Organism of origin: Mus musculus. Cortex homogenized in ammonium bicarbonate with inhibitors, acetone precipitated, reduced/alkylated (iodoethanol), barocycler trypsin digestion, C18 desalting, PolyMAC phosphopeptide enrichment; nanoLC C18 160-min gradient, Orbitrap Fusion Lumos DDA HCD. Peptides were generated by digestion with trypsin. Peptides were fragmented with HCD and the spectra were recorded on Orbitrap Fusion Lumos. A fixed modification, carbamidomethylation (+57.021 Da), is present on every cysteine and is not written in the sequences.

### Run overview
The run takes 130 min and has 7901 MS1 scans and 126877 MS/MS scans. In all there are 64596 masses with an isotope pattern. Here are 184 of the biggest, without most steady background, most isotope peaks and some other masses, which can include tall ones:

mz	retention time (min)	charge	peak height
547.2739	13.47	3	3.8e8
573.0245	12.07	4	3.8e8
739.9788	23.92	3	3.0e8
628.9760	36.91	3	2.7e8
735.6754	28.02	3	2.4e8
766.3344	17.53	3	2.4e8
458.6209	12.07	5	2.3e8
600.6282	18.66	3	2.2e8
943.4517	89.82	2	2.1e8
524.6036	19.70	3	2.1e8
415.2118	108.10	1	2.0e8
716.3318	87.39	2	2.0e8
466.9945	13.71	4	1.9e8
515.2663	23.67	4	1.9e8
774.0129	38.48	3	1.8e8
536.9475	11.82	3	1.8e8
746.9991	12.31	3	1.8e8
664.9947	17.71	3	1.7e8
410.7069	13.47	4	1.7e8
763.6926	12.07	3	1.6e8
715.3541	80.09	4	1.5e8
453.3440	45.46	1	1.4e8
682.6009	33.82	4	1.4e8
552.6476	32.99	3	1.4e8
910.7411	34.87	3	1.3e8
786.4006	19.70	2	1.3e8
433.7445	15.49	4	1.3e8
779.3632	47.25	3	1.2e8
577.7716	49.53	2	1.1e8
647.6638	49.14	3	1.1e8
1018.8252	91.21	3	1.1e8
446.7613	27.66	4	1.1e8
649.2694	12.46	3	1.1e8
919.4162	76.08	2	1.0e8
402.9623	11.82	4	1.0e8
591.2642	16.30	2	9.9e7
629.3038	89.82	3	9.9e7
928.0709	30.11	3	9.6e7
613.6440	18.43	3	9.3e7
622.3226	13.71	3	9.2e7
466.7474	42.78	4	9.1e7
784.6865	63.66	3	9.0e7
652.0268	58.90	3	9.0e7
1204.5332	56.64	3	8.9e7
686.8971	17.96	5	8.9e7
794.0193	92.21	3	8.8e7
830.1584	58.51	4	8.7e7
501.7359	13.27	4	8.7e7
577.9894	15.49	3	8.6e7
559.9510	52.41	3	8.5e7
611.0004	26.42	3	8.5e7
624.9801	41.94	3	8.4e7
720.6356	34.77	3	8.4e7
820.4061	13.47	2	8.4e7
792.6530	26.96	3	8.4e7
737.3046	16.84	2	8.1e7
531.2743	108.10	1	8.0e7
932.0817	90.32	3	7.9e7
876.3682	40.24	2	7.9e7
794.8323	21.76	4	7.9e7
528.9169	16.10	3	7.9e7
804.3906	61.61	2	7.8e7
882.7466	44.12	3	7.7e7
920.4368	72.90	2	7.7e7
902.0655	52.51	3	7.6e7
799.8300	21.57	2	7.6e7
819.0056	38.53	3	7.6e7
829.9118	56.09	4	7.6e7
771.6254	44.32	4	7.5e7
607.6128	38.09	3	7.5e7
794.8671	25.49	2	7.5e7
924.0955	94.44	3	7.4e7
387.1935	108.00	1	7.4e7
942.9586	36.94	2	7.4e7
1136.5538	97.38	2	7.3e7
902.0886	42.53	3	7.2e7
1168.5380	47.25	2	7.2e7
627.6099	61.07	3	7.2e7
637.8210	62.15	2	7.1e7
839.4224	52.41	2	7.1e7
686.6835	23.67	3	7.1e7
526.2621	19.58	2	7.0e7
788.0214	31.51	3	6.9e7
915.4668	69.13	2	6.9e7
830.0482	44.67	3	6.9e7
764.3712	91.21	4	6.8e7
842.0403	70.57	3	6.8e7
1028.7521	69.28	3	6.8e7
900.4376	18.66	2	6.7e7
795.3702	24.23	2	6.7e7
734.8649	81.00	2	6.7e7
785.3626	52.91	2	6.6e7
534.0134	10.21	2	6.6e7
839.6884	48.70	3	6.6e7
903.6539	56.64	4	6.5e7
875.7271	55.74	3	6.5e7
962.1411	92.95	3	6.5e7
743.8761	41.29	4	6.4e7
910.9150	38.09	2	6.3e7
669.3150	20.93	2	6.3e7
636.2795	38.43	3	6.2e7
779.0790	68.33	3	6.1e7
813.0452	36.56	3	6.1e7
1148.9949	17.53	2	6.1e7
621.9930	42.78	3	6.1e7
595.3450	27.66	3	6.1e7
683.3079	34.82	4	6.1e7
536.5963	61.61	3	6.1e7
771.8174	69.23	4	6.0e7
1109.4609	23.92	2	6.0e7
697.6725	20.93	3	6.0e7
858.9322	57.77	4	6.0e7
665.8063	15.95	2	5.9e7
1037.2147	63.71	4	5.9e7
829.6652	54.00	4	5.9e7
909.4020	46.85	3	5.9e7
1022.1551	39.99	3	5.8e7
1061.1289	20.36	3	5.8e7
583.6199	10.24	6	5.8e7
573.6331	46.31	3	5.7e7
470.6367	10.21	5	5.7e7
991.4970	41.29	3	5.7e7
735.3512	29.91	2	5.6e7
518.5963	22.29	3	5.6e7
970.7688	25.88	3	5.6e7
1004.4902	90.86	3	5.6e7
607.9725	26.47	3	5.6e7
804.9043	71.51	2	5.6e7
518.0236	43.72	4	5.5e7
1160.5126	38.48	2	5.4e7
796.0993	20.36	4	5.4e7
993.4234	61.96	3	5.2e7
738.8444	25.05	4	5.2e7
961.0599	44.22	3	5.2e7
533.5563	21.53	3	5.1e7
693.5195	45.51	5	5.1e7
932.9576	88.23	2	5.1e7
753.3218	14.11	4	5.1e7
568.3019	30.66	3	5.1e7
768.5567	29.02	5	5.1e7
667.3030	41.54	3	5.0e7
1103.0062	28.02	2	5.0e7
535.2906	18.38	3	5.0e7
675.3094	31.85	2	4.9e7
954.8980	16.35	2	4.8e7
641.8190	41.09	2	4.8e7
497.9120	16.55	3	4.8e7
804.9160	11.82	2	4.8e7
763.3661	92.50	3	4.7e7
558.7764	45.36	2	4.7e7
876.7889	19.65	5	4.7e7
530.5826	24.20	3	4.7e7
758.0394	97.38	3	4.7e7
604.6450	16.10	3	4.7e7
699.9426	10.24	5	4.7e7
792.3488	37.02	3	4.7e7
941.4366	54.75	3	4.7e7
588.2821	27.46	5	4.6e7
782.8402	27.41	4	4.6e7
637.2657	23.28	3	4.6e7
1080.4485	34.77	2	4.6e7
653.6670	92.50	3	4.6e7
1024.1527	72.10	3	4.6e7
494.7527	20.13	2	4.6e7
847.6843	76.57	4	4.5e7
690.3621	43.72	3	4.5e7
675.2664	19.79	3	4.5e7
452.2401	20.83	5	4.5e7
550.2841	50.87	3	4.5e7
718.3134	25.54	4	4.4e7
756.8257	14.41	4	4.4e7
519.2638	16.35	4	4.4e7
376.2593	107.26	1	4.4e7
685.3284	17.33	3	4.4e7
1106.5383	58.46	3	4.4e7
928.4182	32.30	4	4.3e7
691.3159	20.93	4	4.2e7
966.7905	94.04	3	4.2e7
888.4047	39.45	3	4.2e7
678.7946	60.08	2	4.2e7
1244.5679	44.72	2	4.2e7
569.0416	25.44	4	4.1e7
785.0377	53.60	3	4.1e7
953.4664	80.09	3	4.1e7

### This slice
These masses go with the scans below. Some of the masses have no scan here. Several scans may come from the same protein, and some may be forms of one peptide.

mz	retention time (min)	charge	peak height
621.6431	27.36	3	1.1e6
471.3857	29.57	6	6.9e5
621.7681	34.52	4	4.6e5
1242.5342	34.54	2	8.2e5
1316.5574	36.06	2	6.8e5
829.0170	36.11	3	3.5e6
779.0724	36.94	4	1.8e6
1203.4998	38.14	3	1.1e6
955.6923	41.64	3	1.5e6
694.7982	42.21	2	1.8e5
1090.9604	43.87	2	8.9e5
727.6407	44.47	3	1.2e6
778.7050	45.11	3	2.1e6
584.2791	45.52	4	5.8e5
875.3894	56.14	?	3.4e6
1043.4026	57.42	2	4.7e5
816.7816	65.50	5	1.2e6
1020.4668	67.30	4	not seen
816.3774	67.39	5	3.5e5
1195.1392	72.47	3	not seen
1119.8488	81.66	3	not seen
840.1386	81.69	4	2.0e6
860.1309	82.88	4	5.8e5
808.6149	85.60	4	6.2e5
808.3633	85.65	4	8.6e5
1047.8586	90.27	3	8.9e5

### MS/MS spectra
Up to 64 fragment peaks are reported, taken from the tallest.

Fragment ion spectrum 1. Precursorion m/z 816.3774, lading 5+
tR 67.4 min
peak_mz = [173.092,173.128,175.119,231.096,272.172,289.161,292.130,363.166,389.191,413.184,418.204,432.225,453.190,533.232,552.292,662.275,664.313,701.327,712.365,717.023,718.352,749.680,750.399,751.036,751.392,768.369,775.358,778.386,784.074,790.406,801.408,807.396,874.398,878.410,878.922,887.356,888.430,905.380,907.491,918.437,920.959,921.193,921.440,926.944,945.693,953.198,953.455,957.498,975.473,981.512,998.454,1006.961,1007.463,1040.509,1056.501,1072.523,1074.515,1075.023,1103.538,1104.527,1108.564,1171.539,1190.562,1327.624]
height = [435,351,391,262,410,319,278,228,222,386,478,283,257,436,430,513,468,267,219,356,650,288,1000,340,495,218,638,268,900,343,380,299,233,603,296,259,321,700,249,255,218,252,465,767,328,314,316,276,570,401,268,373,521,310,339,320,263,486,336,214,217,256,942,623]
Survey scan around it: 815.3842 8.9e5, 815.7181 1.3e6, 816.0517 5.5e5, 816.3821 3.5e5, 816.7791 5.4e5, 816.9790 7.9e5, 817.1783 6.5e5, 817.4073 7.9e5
Identified fragments: 173.092 b2 | 175.119 y1 | 289.161 y2 | 363.166 int YQA | 413.184 int PWE | 418.204 y3 | 533.232 y4 | 662.275 y5 | 664.313 y11++ | 775.358 y6 | 878.410 y14++ | 918.437 y15-NH3++ | 926.944 y15++ | 975.473 y8 | 998.454 y24+++ | 1006.961 y16++ | 1007.463 y16++ isotope | 1056.501 y17++ | 1103.538 y9 | 1171.539 y19++ | 1190.562 y10 | 1327.624 y11
Suggested sequence: ATEGLYQANHKS(ph)IDKTEVCPWEIHSQSLLEDENR
Estimated probability: 0.80
Could also be: ATEGLY(ph)QANHKSIDKTEVCPWEIHSQSLLEDENR (confidence 0.10)
The doubt is over which residue is modified.

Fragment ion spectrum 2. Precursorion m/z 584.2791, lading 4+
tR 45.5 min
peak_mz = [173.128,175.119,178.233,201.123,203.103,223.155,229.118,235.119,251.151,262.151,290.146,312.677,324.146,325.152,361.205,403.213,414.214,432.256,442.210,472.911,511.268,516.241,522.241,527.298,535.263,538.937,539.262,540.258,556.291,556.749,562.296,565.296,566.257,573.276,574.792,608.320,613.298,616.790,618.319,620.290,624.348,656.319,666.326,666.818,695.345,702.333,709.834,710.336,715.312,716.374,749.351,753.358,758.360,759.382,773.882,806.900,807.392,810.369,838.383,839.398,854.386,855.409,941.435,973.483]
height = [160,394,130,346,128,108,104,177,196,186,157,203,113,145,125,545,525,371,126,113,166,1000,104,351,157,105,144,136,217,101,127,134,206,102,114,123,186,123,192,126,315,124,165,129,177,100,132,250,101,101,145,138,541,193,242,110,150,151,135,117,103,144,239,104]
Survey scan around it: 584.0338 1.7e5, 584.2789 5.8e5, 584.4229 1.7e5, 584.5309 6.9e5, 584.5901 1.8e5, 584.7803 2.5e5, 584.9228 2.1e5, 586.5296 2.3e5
Identified fragments: 175.119 y1 | 223.155 int HL-CO | 235.119 int PH | 251.151 int HL | 290.146 y2 | 312.677 b5++ | 361.205 b6++ | 414.214 b3 | 511.268 int YHLP | 516.241 y4 | 527.298 b4 | 613.298 y5 | 616.790 y12-H3PO4++ | 624.348 b5 | 666.326 y13-H3PO4++ | 709.834 y14-H3PO4++ | 715.312 y13++ | 753.358 y7-H3PO4 | 758.360 y15-H3PO4++ | 855.409 y17-H3PO4++ | 941.435 y9-H3PO4
Suggested sequence: LYHLPPPSVGPHSTAS(ph)PPEDR
Estimated probability: 0.95
Could also be: none in contention

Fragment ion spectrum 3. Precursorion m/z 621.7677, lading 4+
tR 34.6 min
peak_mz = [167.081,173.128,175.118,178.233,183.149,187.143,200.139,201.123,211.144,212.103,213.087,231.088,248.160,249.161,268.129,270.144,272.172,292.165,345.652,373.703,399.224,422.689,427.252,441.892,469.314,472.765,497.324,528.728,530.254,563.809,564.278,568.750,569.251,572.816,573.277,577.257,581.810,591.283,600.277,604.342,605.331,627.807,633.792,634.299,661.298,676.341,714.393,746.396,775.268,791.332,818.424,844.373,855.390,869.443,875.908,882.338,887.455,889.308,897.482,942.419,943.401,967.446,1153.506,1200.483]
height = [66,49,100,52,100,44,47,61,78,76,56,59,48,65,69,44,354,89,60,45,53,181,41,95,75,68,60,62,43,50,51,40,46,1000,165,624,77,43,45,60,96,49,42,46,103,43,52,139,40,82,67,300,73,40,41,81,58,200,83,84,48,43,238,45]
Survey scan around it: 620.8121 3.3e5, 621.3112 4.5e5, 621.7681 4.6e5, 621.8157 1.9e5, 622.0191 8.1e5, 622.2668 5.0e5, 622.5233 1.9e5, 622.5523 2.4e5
Identified fragments: 175.118 y1 | 272.172 y2 | 292.165 b2 | 528.728 y9++ | 530.254 y4 | 568.750 y10-NH3++ | 569.251 y10-NH3++ isotope | 577.257 y10++ | 633.792 y11++ | 634.299 y11++ isotope | 661.298 y5 | 775.268 b6 | 791.332 b7-H3PO4 | 855.390 y7 | 889.308 b7 | 942.419 y8 | 1153.506 y10
Suggested sequence: KYS(ph)NSDNVETIPNSGHMEEPR
Estimated probability: 0.45
Could also be: KYSNS(ph)DNVETIPNSGHMEEPR (confidence 0.45); KY(ph)SNSDNVETIPNSGHMEEPR (confidence 0.05)
The doubt is over which residue is modified.

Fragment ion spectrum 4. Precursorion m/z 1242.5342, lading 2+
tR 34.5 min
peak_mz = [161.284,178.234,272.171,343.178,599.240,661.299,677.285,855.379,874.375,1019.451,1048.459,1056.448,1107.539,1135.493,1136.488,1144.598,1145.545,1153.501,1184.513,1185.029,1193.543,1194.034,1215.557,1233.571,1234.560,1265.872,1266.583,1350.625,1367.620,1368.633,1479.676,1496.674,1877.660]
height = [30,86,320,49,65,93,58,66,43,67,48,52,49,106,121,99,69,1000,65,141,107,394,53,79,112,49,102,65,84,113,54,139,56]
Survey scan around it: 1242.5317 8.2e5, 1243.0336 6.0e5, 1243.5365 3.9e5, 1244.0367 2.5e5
Identified fragments: 272.171 y2 | 661.299 y5 | 677.285 b6-H3PO4 | 855.379 y7 | 1019.451 b9-H3PO4 | 1056.448 y9 | 1135.493 y10-H2O | 1136.488 y10-NH3 | 1153.501 y10 | 1193.543 precursor-H3PO4++ | 1233.571 b11-H3PO4 | 1266.583 y11 | 1367.620 y12 | 1368.633 y12 isotope | 1496.674 y13
Suggested sequence: KYSNS(ph)DNVETIPNSGHMEEPR
Estimated probability: 0.50
Could also be: KYS(ph)NSDNVETIPNSGHMEEPR (confidence 0.40)
The doubt is over which residue is modified.

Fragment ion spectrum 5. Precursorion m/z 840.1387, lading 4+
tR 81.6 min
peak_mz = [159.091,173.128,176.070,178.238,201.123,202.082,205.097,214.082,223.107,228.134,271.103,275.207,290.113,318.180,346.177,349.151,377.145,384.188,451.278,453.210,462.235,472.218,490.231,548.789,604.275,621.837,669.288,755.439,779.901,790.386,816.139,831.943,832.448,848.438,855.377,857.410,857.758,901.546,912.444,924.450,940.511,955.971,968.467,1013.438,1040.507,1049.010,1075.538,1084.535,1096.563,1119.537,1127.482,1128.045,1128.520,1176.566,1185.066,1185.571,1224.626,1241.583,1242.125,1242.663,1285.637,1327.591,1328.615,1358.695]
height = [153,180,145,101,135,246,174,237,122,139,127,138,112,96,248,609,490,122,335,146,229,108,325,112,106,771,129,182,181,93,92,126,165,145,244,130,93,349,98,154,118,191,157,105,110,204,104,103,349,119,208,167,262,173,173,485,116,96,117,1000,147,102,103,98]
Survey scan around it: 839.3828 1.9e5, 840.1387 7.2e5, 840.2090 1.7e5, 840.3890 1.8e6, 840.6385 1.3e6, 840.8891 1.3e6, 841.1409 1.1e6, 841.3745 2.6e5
Identified fragments: 159.091 immonium W | 173.128 int SI-CO | 201.123 int SI | 202.082 int NS | 214.082 b3-H3PO4 | 228.134 int LN | 275.207 y2 | 377.145 b4-H3PO4 | 451.278 y7++ | 453.210 int HSLD | 490.231 b5-H3PO4 | 604.275 b6-H3PO4 | 621.837 y10++ | 790.386 y20+++ | 901.546 y7 | 955.971 y16++ | 1040.507 y17-NH3++ | 1049.010 y17++ | 1075.538 y18-H2O++ | 1084.535 y18++ | 1119.537 y19-NH3++ | 1128.045 y19++ | 1176.566 y20-NH3++ | 1185.066 y20++ | 1242.663 y10
Suggested sequence: SGS(ph)YLNSSINSAWSEHSLDPEDIRDELKK
Estimated probability: 0.45
Could also be: S(ph)GSYLNSSINSAWSEHSLDPEDIRDELKK (confidence 0.35)
The doubt is over which residue is modified.

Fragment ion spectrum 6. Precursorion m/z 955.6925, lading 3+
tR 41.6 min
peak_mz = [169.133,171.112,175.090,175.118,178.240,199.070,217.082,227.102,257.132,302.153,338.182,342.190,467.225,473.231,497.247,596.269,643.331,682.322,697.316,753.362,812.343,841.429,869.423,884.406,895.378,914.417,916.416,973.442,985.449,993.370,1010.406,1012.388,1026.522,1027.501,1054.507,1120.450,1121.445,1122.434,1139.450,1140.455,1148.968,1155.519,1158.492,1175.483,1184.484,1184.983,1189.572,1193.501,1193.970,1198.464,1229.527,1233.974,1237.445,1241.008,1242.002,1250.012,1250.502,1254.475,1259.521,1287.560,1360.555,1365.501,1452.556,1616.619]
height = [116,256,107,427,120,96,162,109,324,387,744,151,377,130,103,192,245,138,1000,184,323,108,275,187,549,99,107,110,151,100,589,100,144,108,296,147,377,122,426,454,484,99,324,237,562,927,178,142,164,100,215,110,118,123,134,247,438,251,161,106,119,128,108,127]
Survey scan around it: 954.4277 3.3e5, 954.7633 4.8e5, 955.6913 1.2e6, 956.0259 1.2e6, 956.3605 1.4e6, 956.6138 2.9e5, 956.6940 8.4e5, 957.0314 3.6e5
Identified fragments: 171.112 b2 | 175.118 y1 | 199.070 int DT-H2O | 217.082 int DT | 227.102 int PE | 302.153 b3 | 338.182 y2 | 342.190 int AGGR | 467.225 y3 | 596.269 y4 | 643.331 b7 | 697.316 y5 | 812.343 y6 | 841.429 a9 | 869.423 b9 | 895.378 y7-H3PO4 | 993.370 y7 | 1010.406 y8-H3PO4 | 1054.507 b11 | 1139.450 y9-H3PO4 | 1140.455 y9-H3PO4 isotope | 1254.475 y10-H3PO4
Suggested sequence: GLMAGGRPEGQYS(ph)EDEDT(ph)DTEEYR
Estimated probability: 0.80
Could also be: GLMAGGRPEGQY(ph)SEDEDT(ph)DTEEYR (confidence 0.20)
The doubt is over which residue is modified.

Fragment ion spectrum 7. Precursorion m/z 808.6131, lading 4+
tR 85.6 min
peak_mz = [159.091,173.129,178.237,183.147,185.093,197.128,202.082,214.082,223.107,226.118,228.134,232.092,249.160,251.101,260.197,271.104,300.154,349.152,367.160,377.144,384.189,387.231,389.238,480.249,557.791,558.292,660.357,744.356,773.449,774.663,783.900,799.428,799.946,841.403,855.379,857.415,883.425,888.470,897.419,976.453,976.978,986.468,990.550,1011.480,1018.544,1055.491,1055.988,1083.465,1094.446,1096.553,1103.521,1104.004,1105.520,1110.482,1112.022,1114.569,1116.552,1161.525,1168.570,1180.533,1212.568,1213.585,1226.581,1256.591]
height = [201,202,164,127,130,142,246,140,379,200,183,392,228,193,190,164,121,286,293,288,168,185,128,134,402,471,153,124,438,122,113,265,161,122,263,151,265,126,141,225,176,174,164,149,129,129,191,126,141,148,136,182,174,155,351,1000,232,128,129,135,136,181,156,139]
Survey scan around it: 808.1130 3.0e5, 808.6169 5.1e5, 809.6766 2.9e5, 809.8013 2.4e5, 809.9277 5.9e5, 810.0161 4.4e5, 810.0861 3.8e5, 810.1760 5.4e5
Identified fragments: 159.091 immonium W | 214.082 b3-H2O | 232.092 b3 | 260.197 y2 | 377.144 b4-H2O | 387.231 y6++ | 389.238 y3 | 557.791 y9++ | 558.292 y9++ isotope | 660.357 y5 | 773.449 y6 | 783.900 y13++ | 888.470 y7 | 1011.480 y17-H3PO4++ | 1096.553 y9-H2O | 1104.004 y18++ | 1112.022 y19-H3PO4++ | 1114.569 y9 | 1168.570 y20-H3PO4++ | 1212.568 y10-NH3
Suggested sequence: SGSYLNSSINSAWS(ph)EHSLDPEDIRDELK at M+2
Estimated probability: 0.75
Could also be: SGSYLNSSINS(ph)AWSEHSLDPEDIRDELK at M+2 (confidence 0.10)
The doubt is over which residue is modified.

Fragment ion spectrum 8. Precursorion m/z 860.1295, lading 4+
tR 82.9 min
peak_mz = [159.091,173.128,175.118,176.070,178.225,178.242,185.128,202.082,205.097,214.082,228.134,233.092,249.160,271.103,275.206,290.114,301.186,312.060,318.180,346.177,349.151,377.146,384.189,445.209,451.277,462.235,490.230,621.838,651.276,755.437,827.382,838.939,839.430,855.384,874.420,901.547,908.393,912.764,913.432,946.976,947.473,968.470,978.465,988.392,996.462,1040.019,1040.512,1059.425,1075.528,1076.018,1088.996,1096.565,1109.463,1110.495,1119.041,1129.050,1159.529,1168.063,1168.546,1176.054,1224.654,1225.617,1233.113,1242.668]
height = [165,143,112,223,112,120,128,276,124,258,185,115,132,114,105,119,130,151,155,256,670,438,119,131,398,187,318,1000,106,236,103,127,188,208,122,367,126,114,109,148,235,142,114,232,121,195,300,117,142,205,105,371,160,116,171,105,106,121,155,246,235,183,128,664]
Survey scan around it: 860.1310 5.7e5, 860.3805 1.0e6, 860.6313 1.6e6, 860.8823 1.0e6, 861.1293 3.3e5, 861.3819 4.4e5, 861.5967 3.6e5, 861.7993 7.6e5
Identified fragments: 159.091 immonium W | 202.082 int NS | 214.082 b3-H3PO4 | 228.134 int LN | 275.206 y2 | 301.186 y7+++ | 312.060 b3 | 377.146 b4-H3PO4 | 451.277 y7++ | 490.230 b5-H3PO4 | 621.838 y10++ | 838.939 y14-H3PO4++ | 901.547 y7 | 912.764 y23+++ | 946.976 y16-H3PO4++ | 947.473 y16-H3PO4++ isotope | 1040.019 y17-H3PO4++ | 1040.512 y17-H3PO4++ isotope | 1075.528 y18-H3PO4++ | 1088.996 y17++ | 1119.041 y19-H3PO4++ | 1159.529 y19-NH3++ | 1176.054 y20-H3PO4++ | 1224.654 y10-H2O | 1242.668 y10
Suggested sequence: SGS(ph)YLNSSINSAWSEHS(ph)LDPEDIRDELKK
Estimated probability: 0.45
Could also be: S(ph)GSYLNSSINSAWSEHS(ph)LDPEDIRDELKK (confidence 0.30); SGS(ph)YLNSSINSAWS(ph)EHSLDPEDIRDELKK (confidence 0.05); S(ph)GSYLNSSINSAWS(ph)EHSLDPEDIRDELKK (confidence 0.05)
The doubt is over which residue is modified.

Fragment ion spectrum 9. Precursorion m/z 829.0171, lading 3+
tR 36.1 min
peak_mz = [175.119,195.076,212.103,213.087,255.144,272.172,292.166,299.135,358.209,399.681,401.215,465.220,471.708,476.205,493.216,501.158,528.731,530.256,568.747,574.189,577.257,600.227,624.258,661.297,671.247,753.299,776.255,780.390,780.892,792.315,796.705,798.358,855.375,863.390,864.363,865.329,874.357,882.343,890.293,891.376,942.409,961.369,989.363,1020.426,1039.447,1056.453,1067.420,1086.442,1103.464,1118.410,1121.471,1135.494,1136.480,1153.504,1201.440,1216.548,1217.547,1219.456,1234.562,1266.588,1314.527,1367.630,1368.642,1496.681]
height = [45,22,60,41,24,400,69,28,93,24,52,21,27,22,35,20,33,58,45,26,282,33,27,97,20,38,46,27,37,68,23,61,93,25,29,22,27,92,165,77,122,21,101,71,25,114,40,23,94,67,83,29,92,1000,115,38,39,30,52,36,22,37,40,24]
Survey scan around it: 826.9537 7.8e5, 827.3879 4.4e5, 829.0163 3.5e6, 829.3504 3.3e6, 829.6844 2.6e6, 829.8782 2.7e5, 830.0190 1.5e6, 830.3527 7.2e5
Identified fragments: 175.119 y1 | 212.103 int PN | 255.144 y2-NH3 | 272.172 y2 | 292.166 b2 | 299.135 int PNS | 399.681 y6++ | 401.215 y3 | 471.708 y8++ | 493.216 int PNSGH | 528.731 y9++ | 530.256 y4 | 568.747 y10-NH3++ | 577.257 y10++ | 624.258 int PNSGHM | 661.297 y5 | 776.255 b6 | 792.315 b7-H3PO4 | 798.358 y6 | 855.375 y7 | 890.293 b7 | 891.376 b8-H3PO4 | 942.409 y8 | 961.369 a8 | 989.363 b8 | 1020.426 b9-H3PO4 | 1056.453 y9 | 1118.410 b9 | 1121.471 b10-H3PO4 | 1135.494 y10-H2O | 1136.480 y10-NH3 | 1153.504 y10 | 1201.440 b10-H2O | 1219.456 b10 | 1234.562 b11-H3PO4 | 1266.588 y11 | 1314.527 b11-H2O | 1367.630 y12 | 1368.642 y12 isotope | 1496.681 y13
Suggested sequence: KYSN(deam)S(ph)DNVETIPNSGHMEEPR
Estimated probability: 0.55
Could also be: KYSNS(ph)DN(deam)VETIPNSGHMEEPR (confidence 0.35)

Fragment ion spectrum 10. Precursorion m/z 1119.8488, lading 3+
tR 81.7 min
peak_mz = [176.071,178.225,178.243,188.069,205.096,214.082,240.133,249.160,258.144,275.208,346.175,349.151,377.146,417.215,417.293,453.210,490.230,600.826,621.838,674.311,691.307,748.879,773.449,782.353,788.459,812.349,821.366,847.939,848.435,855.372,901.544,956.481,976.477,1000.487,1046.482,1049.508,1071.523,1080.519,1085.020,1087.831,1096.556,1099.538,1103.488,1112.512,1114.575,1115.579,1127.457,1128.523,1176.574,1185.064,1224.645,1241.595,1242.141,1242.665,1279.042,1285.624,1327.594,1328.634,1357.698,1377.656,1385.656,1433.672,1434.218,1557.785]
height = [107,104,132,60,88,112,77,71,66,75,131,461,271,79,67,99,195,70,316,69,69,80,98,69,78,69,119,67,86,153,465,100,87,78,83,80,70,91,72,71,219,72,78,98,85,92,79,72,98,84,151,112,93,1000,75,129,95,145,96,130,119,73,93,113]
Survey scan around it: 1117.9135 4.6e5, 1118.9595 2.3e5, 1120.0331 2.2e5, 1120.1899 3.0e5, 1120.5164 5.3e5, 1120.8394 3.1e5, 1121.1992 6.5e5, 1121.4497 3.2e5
Identified fragments: 214.082 b3-H3PO4 | 275.208 y2 | 377.146 b4-H3PO4 | 453.210 int HSLD | 490.230 b5-H3PO4 | 621.838 y10++ | 691.307 b7-H3PO4 | 788.459 y6 | 847.939 y14++ | 848.435 y14++ isotope | 901.544 y7 | 1176.574 y20-NH3++ | 1185.064 y20++ | 1224.645 y10-H2O | 1241.595 y21++ | 1242.665 y10 | 1328.634 y23++ | 1357.698 y11 | 1385.656 y24++ | 1433.672 y25-NH3++ | 1557.785 y13
Suggested sequence: SGS(ph)YLNSSINSAWSEHSLDPEDIRDELKK
Estimated probability: 0.55
Could also be: S(ph)GSYLNSSINSAWSEHSLDPEDIRDELKK (confidence 0.40)
The doubt is over which residue is modified.

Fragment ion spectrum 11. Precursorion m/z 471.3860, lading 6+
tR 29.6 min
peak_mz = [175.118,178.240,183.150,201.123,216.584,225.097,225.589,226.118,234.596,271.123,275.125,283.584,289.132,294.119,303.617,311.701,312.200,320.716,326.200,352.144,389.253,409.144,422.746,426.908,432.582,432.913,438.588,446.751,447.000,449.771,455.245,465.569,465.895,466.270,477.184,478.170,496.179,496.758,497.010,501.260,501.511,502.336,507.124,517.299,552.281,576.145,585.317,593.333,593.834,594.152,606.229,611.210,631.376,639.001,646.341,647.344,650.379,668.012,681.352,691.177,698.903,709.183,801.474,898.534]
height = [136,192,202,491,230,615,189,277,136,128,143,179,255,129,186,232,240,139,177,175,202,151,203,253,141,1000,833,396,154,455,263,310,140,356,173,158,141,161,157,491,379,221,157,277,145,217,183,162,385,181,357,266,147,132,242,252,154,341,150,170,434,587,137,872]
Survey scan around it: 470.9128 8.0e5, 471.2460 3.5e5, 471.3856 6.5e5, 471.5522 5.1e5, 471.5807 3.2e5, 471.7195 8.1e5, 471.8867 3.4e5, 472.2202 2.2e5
Identified fragments: 225.097 b2 | 294.119 b3-H3PO4 | 389.253 y3 | 409.144 b4-H3PO4 | 449.771 y8++ | 466.270 y12+++ | 477.184 int SDHH | 496.179 b5-H3PO4 | 502.336 y4 | 507.124 b4 | 576.145 b5-H2O | 585.317 y10-NH3++ | 593.834 y10++ | 594.152 b5 | 611.210 b6-H3PO4 | 631.376 y5 | 639.001 y16+++ | 650.379 y11++ | 668.012 y17+++ | 691.177 b6-H2O | 698.903 y12++ | 709.183 b6 | 801.474 y7 | 898.534 y8
Suggested sequence: SHS(ph)DSDLSDHHEPICKPGLELNKK
Estimated probability: 0.95
Could also be: none in contention

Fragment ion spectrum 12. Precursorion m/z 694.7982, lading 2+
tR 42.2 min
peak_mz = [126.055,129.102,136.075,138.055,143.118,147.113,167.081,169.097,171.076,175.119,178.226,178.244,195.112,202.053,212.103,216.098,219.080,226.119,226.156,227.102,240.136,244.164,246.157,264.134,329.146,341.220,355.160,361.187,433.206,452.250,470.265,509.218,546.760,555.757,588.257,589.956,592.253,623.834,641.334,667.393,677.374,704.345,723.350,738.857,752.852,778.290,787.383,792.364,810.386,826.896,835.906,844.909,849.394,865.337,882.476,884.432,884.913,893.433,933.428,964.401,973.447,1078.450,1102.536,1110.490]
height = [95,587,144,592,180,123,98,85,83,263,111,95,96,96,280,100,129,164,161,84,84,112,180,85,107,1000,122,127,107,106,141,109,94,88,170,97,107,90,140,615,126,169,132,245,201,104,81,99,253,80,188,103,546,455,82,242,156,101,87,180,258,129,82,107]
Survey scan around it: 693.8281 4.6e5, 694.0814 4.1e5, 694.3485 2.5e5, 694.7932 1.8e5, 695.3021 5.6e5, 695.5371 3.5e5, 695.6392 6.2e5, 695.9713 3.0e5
Identified fragments: 171.076 b2-H2O | 175.119 y1 | 246.157 y2 | 329.146 b4-H3PO4 | 361.187 y3 | 592.253 y5 | 792.364 y7 | 849.394 y8 | 1102.536 y11-H3PO4
Suggested sequence: TSAS(ph)IGSLCADAR
Estimated probability: 0.65
Could also be: TS(ph)ASIGSLCADAR (confidence 0.15); T(ph)SASIGSLCADAR (confidence 0.05)
The doubt is over which residue is modified.

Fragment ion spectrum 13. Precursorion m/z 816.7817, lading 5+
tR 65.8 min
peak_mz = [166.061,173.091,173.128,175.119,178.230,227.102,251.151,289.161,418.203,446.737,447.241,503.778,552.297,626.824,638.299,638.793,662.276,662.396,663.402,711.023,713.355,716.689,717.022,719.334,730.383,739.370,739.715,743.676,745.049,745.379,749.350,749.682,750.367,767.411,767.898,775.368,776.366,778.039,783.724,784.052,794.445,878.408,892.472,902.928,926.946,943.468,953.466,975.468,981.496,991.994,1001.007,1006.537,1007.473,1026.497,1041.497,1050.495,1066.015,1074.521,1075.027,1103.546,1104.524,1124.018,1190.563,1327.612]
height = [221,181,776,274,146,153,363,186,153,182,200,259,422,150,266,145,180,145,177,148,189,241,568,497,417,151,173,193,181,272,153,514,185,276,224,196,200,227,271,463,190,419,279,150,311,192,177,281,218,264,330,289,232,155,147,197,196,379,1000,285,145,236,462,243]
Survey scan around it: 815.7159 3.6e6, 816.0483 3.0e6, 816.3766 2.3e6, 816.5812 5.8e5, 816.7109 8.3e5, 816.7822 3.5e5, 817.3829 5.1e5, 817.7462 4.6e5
Identified fragments: 173.091 b2 | 175.119 y1 | 289.161 y2 | 418.203 y3 | 662.276 y5 | 775.368 y6 | 776.366 y13-H2O++ | 878.408 y14++ | 926.946 y15++ | 975.468 y8 | 1103.546 y9 | 1190.563 y10 | 1327.612 y11
Suggested sequence: ATEGLY(ph)QANHKSIDKTEVCPWEIHSQSLLEDENR at M+2
Estimated probability: 0.45
Could also be: ATEGLYQANHKS(ph)IDKTEVCPWEIHSQSLLEDENR at M+2 (confidence 0.25); ATEGLYQANHKSIDKT(ph)EVCPWEIHSQSLLEDENR at M+2 (confidence 0.15)
The doubt is over which residue is modified.

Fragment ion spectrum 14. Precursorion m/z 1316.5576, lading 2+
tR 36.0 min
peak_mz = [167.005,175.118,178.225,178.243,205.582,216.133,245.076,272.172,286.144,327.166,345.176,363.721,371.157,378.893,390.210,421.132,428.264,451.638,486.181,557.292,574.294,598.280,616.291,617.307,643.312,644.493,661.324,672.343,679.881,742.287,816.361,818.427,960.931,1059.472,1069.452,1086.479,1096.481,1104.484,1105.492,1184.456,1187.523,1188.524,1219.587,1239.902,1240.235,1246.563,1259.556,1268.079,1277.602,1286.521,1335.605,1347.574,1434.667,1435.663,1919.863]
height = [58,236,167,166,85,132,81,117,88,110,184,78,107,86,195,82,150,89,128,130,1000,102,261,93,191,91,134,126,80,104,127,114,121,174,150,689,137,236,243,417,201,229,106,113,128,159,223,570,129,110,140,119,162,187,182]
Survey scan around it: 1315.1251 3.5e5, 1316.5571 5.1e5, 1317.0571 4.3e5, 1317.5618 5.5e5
Identified fragments: 175.118 y1 | 216.133 b2 | 327.166 b3-H2O | 345.176 b3 | 371.157 int PGTD | 390.210 y3 | 486.181 int PGTDD | 574.294 y5 | 598.280 b6-H2O | 616.291 b6 | 643.312 y6-H3PO4 | 1086.479 y11-H3PO4 | 1184.456 y11 | 1187.523 y12-H3PO4 | 1188.524 y12-H3PO4 isotope
Suggested sequence: SKEPSSPGTDDVFTPGSSDS(ph)PSSQR
Estimated probability: 0.45
Could also be: SKEPSSPGTDDVFTPGSS(ph)DSPSSQR (confidence 0.25); SKEPSSPGTDDVFTPGS(ph)SDSPSSQR (confidence 0.20)
The doubt is over which residue is modified.

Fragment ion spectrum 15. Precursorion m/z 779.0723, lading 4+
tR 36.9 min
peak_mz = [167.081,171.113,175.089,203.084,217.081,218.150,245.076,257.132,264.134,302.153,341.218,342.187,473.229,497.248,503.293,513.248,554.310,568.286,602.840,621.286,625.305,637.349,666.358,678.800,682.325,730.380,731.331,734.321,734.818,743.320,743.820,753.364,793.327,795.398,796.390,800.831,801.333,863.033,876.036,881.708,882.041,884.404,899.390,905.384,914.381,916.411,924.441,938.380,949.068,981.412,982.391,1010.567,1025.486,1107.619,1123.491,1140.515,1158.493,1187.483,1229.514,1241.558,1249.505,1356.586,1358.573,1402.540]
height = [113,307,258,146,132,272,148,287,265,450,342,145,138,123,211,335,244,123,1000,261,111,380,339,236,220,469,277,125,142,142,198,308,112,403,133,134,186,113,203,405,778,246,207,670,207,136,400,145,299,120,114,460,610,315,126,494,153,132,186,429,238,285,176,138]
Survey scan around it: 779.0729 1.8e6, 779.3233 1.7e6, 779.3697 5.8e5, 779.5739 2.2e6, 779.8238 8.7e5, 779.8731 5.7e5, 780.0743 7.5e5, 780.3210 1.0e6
Identified fragments: 171.113 b2 | 218.150 y2 | 302.153 b3 | 342.187 int AGGR | 503.293 y4 | 513.248 y8++ | 621.286 y10++ | 666.358 y5 | 678.800 y11++ | 734.321 y12-H2O++ | 734.818 y12-H2O++ isotope | 743.320 y12++ | 743.820 y12++ isotope | 795.398 y6 | 800.831 y13++ | 801.333 y13++ isotope | 924.441 y7 | 1025.486 y8 | 1123.491 y9-NH3 | 1140.515 y9 | 1241.558 y10 | 1356.586 y11
Suggested sequence: GLMAGGRPEGQYS(ph)EDEDTDTEEYREAK
Estimated probability: 0.75
Could also be: GLMAGGRPEGQY(ph)SEDEDTDTEEYREAK (confidence 0.25)
The doubt is over which residue is modified.

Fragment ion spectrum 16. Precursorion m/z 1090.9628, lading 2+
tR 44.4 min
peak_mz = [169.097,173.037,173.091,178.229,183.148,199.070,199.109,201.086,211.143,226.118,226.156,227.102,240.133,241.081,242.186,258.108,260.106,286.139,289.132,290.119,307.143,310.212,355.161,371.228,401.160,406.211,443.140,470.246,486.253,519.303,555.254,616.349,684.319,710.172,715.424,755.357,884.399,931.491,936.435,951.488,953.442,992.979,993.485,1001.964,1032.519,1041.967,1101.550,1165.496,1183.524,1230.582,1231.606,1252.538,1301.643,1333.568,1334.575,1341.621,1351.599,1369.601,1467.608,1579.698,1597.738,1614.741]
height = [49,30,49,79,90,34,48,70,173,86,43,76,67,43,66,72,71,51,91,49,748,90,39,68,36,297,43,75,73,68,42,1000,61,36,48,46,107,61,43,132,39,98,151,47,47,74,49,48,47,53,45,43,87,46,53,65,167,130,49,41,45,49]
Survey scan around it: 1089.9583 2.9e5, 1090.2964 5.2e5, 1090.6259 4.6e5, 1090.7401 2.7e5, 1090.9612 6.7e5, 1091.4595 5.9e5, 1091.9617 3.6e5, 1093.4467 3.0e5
Identified fragments: 173.091 int EA-CO | 183.148 int PL-CO | 201.086 int EA | 211.143 int PL | 242.186 b2 | 260.106 int VC | 289.132 y2-H2O | 290.119 y2-NH3 | 307.143 y2 | 310.212 int VPL | 371.228 b3 | 406.211 y3 | 470.246 int PLVC | 486.253 b4 | 519.303 y4 | 616.349 y5 | 684.319 b6-H3PO4 | 715.424 y6 | 755.357 b7-H3PO4 | 884.399 b8-H3PO4 | 931.491 y8 | 1041.967 precursor-H3PO4++ | 1101.550 y10-H3PO4 | 1301.643 y12-H3PO4
Suggested sequence: LKEDS(ph)EAES(ph)TESVPLVCK
Estimated probability: 0.50
Could also be: LKEDS(ph)EAEST(ph)ESVPLVCK (confidence 0.40); LKEDS(ph)EAESTES(ph)VPLVCK (confidence 0.10)
The doubt is over which residue is modified.

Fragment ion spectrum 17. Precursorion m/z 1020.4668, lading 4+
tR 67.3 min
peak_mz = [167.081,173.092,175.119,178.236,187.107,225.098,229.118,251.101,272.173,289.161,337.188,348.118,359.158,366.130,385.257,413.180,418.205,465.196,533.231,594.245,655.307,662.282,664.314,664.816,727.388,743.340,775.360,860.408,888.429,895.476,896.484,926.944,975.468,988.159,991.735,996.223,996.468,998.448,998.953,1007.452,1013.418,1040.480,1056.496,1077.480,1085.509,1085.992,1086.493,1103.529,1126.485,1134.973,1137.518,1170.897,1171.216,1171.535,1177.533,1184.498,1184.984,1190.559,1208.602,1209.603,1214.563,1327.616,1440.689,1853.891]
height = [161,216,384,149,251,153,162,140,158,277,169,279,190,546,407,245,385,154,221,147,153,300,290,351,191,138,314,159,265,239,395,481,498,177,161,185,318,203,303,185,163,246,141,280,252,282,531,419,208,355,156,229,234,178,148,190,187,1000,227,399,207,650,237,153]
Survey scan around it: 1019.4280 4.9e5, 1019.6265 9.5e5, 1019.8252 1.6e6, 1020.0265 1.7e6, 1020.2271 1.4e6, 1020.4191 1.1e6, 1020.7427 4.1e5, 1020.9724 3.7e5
Identified fragments: 173.092 b2 | 175.119 y1 | 225.098 int HS | 229.118 int ID | 289.161 y2 | 359.158 b4 | 413.180 int PWE | 418.205 y3 | 533.231 y4 | 655.307 y11-H2O++ | 662.282 y5 | 664.314 y11++ | 664.816 y11++ isotope | 775.360 y6 | 888.429 y7 | 926.944 y15++ | 975.468 y8 | 998.448 y24+++ | 1056.496 y17++ | 1085.509 y9-H2O | 1086.493 b10 | 1103.529 y9 | 1171.535 y19++ | 1190.559 y10 | 1214.563 b11 | 1327.616 y11 | 1440.689 y12
Suggested sequence: ATEGLYQAN(deam)HKS(ph)IDKTEVCPWEIHSQSLLEDENR
Estimated probability: 0.45
Could also be: ATEGLYQANHKS(ph)IDKTEVCPWEIHSQSLLEDENR at M+1 (confidence 0.20); ATEGLYQ(deam)ANHKS(ph)IDKTEVCPWEIHSQSLLEDENR (confidence 0.15); ATEGLY(ph)QANHKSIDKTEVCPWEIHSQSLLEDENR at M+1 (confidence 0.05)

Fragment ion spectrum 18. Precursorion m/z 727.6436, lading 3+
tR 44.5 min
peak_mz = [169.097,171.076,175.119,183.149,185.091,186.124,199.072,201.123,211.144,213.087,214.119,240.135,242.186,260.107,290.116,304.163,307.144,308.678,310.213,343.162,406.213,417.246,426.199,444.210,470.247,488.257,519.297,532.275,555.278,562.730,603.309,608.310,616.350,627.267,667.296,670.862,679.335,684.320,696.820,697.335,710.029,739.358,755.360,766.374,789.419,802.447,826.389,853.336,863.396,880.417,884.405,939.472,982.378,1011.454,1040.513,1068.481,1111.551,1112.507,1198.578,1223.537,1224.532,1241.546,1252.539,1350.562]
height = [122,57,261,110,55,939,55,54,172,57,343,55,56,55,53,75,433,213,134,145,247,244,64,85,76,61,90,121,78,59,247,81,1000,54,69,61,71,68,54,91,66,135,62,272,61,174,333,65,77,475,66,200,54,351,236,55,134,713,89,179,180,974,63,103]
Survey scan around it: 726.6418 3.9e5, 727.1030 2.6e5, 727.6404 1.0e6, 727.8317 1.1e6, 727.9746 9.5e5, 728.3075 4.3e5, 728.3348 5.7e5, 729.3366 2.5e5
Identified fragments: 242.186 b2 | 290.116 y2-NH3 | 307.144 y2 | 308.678 y5++ | 310.213 int VPL | 406.213 y3 | 470.247 int PLVC | 519.297 y4 | 555.278 b5-H3PO4 | 616.350 y5 | 684.320 b6-H3PO4 | 755.360 b7-H3PO4 | 802.447 y7 | 853.336 b7 | 884.405 b8-H3PO4 | 982.378 b8
Suggested sequence: LKEDS(ph)EAES(ph)TESVPLVCK
Estimated probability: 0.55
Could also be: LKEDS(ph)EAEST(ph)ESVPLVCK (confidence 0.40)
The doubt is over which residue is modified.
Probably co-isolated: NVETMNYADIER (2+), giving 175.119 y1 | 214.119 b2 | 304.163 y2 | 343.162 b3 | 417.246 y3 | 444.210 b4 | 532.275 y4 | 603.309 y5 | 766.374 y6 | 880.417 y7 | 1011.454 y8 | 1112.507 y9 | 1241.546 y10

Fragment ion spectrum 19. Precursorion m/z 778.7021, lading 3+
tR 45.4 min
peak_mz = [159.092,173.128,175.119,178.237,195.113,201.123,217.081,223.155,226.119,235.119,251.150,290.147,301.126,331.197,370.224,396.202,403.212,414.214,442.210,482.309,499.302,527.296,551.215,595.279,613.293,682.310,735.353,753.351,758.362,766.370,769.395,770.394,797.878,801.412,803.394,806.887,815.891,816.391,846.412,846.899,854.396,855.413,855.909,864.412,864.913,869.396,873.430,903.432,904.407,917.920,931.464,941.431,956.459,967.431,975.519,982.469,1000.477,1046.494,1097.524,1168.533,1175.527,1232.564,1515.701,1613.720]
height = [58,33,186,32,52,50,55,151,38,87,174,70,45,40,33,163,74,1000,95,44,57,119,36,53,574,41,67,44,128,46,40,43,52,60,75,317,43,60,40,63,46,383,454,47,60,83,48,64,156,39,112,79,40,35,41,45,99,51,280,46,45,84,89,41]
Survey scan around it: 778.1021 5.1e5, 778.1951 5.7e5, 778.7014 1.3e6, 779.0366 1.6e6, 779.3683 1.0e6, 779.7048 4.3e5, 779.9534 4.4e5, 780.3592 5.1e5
Same neutral mass as scan 2, at another charge and at about the same time. The peaks in common include that scan's b3, b4, y1, y2 and y5.
Identified fragments: 175.119 y1 | 195.113 int PP | 223.155 int HL-CO | 235.119 int PH | 251.150 int HL | 290.147 y2 | 396.202 b3-H2O | 414.214 b3 | 499.302 a4 | 527.296 b4 | 595.279 y5-H2O | 613.293 y5 | 682.310 y6-H3PO4 | 753.351 y7-H3PO4 | 758.362 y15-H3PO4++ | 806.887 y16-H3PO4++ | 854.396 y8-H3PO4 | 855.413 y17-H3PO4++ | 855.909 y17-H3PO4++ isotope | 904.407 y17++ | 941.431 y9-H3PO4 | 1175.527 y11-H3PO4 | 1232.564 y12-H3PO4 | 1515.701 y15-H3PO4 | 1613.720 y15
Suggested sequence: LYHLPPPSVGPHSTAS(ph)PPEDR
Estimated probability: 0.99
Could also be: none in contention

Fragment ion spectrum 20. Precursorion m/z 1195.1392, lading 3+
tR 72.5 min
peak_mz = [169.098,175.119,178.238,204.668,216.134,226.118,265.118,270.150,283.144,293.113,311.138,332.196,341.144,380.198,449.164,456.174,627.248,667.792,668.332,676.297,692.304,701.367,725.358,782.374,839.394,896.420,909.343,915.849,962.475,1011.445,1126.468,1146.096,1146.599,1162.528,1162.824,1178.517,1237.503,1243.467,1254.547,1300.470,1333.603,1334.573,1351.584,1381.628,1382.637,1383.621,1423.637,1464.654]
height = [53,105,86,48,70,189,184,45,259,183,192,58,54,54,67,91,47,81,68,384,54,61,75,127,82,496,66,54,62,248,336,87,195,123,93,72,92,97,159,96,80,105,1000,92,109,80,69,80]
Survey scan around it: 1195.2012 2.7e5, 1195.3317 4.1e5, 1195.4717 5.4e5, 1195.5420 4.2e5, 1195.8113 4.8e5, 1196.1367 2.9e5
Identified fragments: 175.119 y1 | 226.118 int PQ | 265.118 int YT | 283.144 a2 | 311.138 b2 | 341.144 int PQD | 456.174 int PQDD | 667.792 y14-NH3++ | 668.332 y6 | 676.297 y14++ | 725.358 y7 | 782.374 y8 | 839.394 y9 | 896.420 y10 | 1011.445 y11 | 1126.468 y12 | 1237.503 y13-NH3 | 1243.467 b10 | 1254.547 y13 | 1300.470 b11 | 1334.573 y14-NH3 | 1351.584 y14 | 1464.654 y15
Suggested sequence: FYYSEEDHGDGCS(ph)YTDLLPQDDGGGGGYSSVR
Estimated probability: 0.50
Could also be: FYYSEEDHGDGCSYT(ph)DLLPQDDGGGGGYSSVR (confidence 0.25); FYYSEEDHGDGCSY(ph)TDLLPQDDGGGGGYSSVR (confidence 0.10)
The doubt is over which residue is modified.

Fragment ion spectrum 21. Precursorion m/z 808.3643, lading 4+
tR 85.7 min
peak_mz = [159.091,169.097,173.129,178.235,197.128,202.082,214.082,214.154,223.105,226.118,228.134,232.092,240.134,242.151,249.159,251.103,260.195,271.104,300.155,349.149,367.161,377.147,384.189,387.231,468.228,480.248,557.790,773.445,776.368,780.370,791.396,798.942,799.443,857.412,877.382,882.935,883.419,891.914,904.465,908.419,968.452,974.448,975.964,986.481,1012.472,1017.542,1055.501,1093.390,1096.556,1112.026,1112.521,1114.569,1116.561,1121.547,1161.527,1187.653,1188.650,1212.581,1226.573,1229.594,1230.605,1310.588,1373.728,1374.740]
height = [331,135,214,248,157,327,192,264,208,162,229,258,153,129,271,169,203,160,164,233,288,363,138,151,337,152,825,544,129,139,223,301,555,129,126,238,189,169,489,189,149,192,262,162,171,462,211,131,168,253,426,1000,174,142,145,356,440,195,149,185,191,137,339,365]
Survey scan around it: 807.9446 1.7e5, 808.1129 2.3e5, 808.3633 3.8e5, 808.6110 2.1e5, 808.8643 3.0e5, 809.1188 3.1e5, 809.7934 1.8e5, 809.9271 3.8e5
Identified fragments: 159.091 immonium W | 214.082 b3-H2O | 232.092 b3 | 260.195 y2 | 377.147 b4-H2O | 387.231 y6++ | 557.790 y9++ | 773.445 y6 | 882.935 y15-H2O++ | 883.419 y15-NH3++ | 891.914 y15++ | 975.964 y16-H2O++ | 1096.556 y9-H2O | 1112.026 y19-H3PO4++ | 1112.521 y19-H3PO4++ isotope | 1114.569 y9 | 1212.581 y10-NH3 | 1229.594 y10 | 1230.605 y10 isotope
Suggested sequence: SGSYLNSSINS(ph)AWSEHSLDPEDIRDELK at M+1
Estimated probability: 0.30
Could also be: SGSYLNSSINSAWS(ph)EHSLDPEDIRDELK at M+1 (confidence 0.20); SGSYLNS(ph)SINSAWSEHSLDPEDIRDELK at M+1 (confidence 0.10); SGSYLNSS(ph)INSAWSEHSLDPEDIRDELK at M+1 (confidence 0.10)
The doubt is over which residue is modified.

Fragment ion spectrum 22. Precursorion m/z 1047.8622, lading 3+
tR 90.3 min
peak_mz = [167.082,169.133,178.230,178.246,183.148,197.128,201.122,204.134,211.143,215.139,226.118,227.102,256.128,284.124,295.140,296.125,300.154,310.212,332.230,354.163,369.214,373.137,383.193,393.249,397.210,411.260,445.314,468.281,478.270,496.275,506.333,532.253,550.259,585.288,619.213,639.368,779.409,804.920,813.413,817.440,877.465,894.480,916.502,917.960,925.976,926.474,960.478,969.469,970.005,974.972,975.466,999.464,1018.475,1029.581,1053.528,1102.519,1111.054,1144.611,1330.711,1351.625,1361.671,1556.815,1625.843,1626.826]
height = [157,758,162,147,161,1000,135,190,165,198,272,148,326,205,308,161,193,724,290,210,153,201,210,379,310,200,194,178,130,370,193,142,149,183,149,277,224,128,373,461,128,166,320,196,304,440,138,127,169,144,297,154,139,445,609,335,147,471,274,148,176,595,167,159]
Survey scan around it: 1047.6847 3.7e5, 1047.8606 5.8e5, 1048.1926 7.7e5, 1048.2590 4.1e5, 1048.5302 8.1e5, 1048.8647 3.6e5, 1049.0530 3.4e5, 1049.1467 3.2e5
Identified fragments: 204.134 y2 | 256.128 int PAS | 284.124 int DPA | 300.154 b3 | 310.212 int LPV | 332.230 y3 | 369.214 a4 | 373.137 int NEE | 397.210 b4 | 411.260 int PVIT | 445.314 y4 | 468.281 a5 | 478.270 b5-H2O | 496.275 b5 | 619.213 int PQS(ph)PE | 639.368 int PVITID | 813.413 y15-H3PO4++ | 817.440 y7 | 877.465 y16-H3PO4++ | 916.502 y8 | 925.976 y17-H3PO4++ | 926.474 y17-H3PO4++ isotope | 974.972 y17++ | 975.466 y17++ isotope | 1018.475 y18++ | 1029.581 y9 | 1053.528 y20-H3PO4++ | 1102.519 y20++ | 1111.054 y21-H3PO4++ | 1144.611 y10 | 1330.711 y12 | 1556.815 y14 | 1625.843 y15-H3PO4
Suggested sequence: ADLPVITIDPASPQS(ph)PESVDLVNEELKGK
Estimated probability: 0.99
Could also be: none in contention

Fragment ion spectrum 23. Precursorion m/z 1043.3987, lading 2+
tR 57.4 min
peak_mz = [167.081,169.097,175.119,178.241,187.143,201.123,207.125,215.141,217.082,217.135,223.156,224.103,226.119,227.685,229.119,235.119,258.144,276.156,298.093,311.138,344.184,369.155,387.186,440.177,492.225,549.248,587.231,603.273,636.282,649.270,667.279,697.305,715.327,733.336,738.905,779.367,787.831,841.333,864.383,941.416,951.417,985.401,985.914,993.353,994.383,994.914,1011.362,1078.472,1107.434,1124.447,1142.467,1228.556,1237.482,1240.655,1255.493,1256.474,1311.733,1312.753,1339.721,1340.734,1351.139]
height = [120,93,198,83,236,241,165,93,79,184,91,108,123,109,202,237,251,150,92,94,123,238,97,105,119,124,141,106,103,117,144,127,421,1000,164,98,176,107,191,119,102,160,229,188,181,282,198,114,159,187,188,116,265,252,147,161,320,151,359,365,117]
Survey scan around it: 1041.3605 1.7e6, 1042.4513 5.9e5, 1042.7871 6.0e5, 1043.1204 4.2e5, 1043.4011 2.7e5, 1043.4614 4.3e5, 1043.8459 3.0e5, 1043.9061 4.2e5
Identified fragments: 258.144 y2-H2O | 276.156 y2 | 387.186 y3-H2O | 492.225 y4 | 549.248 y5 | 587.231 int PSGSEE | 636.282 y6 | 649.270 b6-H2O | 667.279 b6 | 715.327 y7-H2O | 733.336 y7 | 864.383 y8 | 1011.362 b9-H3PO4 | 1124.447 b10-H3PO4 | 1255.493 b11-H3PO4
Suggested sequence: (pyro)-QSSFPHCS(ph)DLMPSGSEEK
Estimated probability: 0.80
Could also be: none in contention

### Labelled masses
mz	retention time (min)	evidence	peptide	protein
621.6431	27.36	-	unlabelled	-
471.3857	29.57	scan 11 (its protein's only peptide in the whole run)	SHS(ph)DSDLSDHHEPICKPGLELNKK	Ssh2 (rests on one peptide)
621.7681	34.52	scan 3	KYS(ph)NSDNVETIPNSGHMEEPR (site uncertain)	Gpr158
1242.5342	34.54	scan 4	KYSNS(ph)DNVETIPNSGHMEEPR (site uncertain)	Gpr158
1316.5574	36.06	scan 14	SKEPSSPGTDDVFTPGSSDS(ph)PSSQR (site uncertain)	Slc9a1
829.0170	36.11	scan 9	KYSN(deam)S(ph)DNVETIPNSGHMEEPR (uncertain)	Gpr158
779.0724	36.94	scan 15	GLMAGGRPEGQYS(ph)EDEDTDTEEYREAK (site uncertain)	Ric8a
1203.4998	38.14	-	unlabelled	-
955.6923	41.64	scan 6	GLMAGGRPEGQYS(ph)EDEDT(ph)DTEEYR (site uncertain)	Ric8a
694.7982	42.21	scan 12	TSAS(ph)IGSLCADAR (site uncertain)	Plp1
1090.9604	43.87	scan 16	LKEDS(ph)EAES(ph)TESVPLVCK (site uncertain)	Gpr158
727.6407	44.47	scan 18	LKEDS(ph)EAES(ph)TESVPLVCK (site uncertain)	Gpr158
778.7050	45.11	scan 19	LYHLPPPSVGPHSTAS(ph)PPEDR	Nav1
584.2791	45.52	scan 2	LYHLPPPSVGPHSTAS(ph)PPEDR	Nav1
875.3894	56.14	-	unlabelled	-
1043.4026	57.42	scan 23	(pyro)-QSSFPHCS(ph)DLMPSGSEEK (uncertain)	Kcna4, if the peptide is right
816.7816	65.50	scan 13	ATEGLY(ph)QANHKSIDKTEVCPWEIHSQSLLEDENR at M+2 (site uncertain)	Gpr158
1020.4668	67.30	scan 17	ATEGLYQAN(deam)HKS(ph)IDKTEVCPWEIHSQSLLEDENR (modification uncertain)	Gpr158
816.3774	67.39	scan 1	ATEGLYQANHKS(ph)IDKTEVCPWEIHSQSLLEDENR (site uncertain)	Gpr158
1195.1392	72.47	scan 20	FYYSEEDHGDGCS(ph)YTDLLPQDDGGGGGYSSVR (site uncertain)	Kcna4
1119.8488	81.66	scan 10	SGS(ph)YLNSSINSAWSEHSLDPEDIRDELKK (site uncertain)	Gpr158
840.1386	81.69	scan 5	SGS(ph)YLNSSINSAWSEHSLDPEDIRDELKK (only a guess)	Gpr158, if the peptide is right
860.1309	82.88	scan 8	SGS(ph)YLNSSINSAWSEHS(ph)LDPEDIRDELKK (site uncertain)	Gpr158
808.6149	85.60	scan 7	SGSYLNSSINSAWS(ph)EHSLDPEDIRDELK at M+2 (uncertain)	Gpr158, if the peptide is right
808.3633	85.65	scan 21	SGSYLNSSINS(ph)AWSEHSLDPEDIRDELK at M+1 (only a guess)	Gpr158, if the peptide is right
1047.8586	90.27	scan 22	ADLPVITIDPASPQS(ph)PESVDLVNEELKGK	Slc9a1

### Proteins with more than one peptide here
- Scans 1, 3, 4, 8, 9, 10, 13, 16, 17 and 18: 4 peptides of Metabotropic glycine receptor (Gpr158, Q8C419). These scans cover residues 692-720, 861-878, 942-962 and 1048-1081 of its 1200 residues. Scans 5, 7 and 21 may belong here too.
- Scans 6 and 15: 2 peptides of Chaperone Ric-8A (Ric8a, Q3TIR3). These scans cover residues 423-449 of its 530 residues.
- Scans 14 and 22: 2 peptides of Sodium/hydrogen exchanger 1 (Slc9a1, Q61165). These scans cover residues 716-744 and 771-795 of its 820 residues.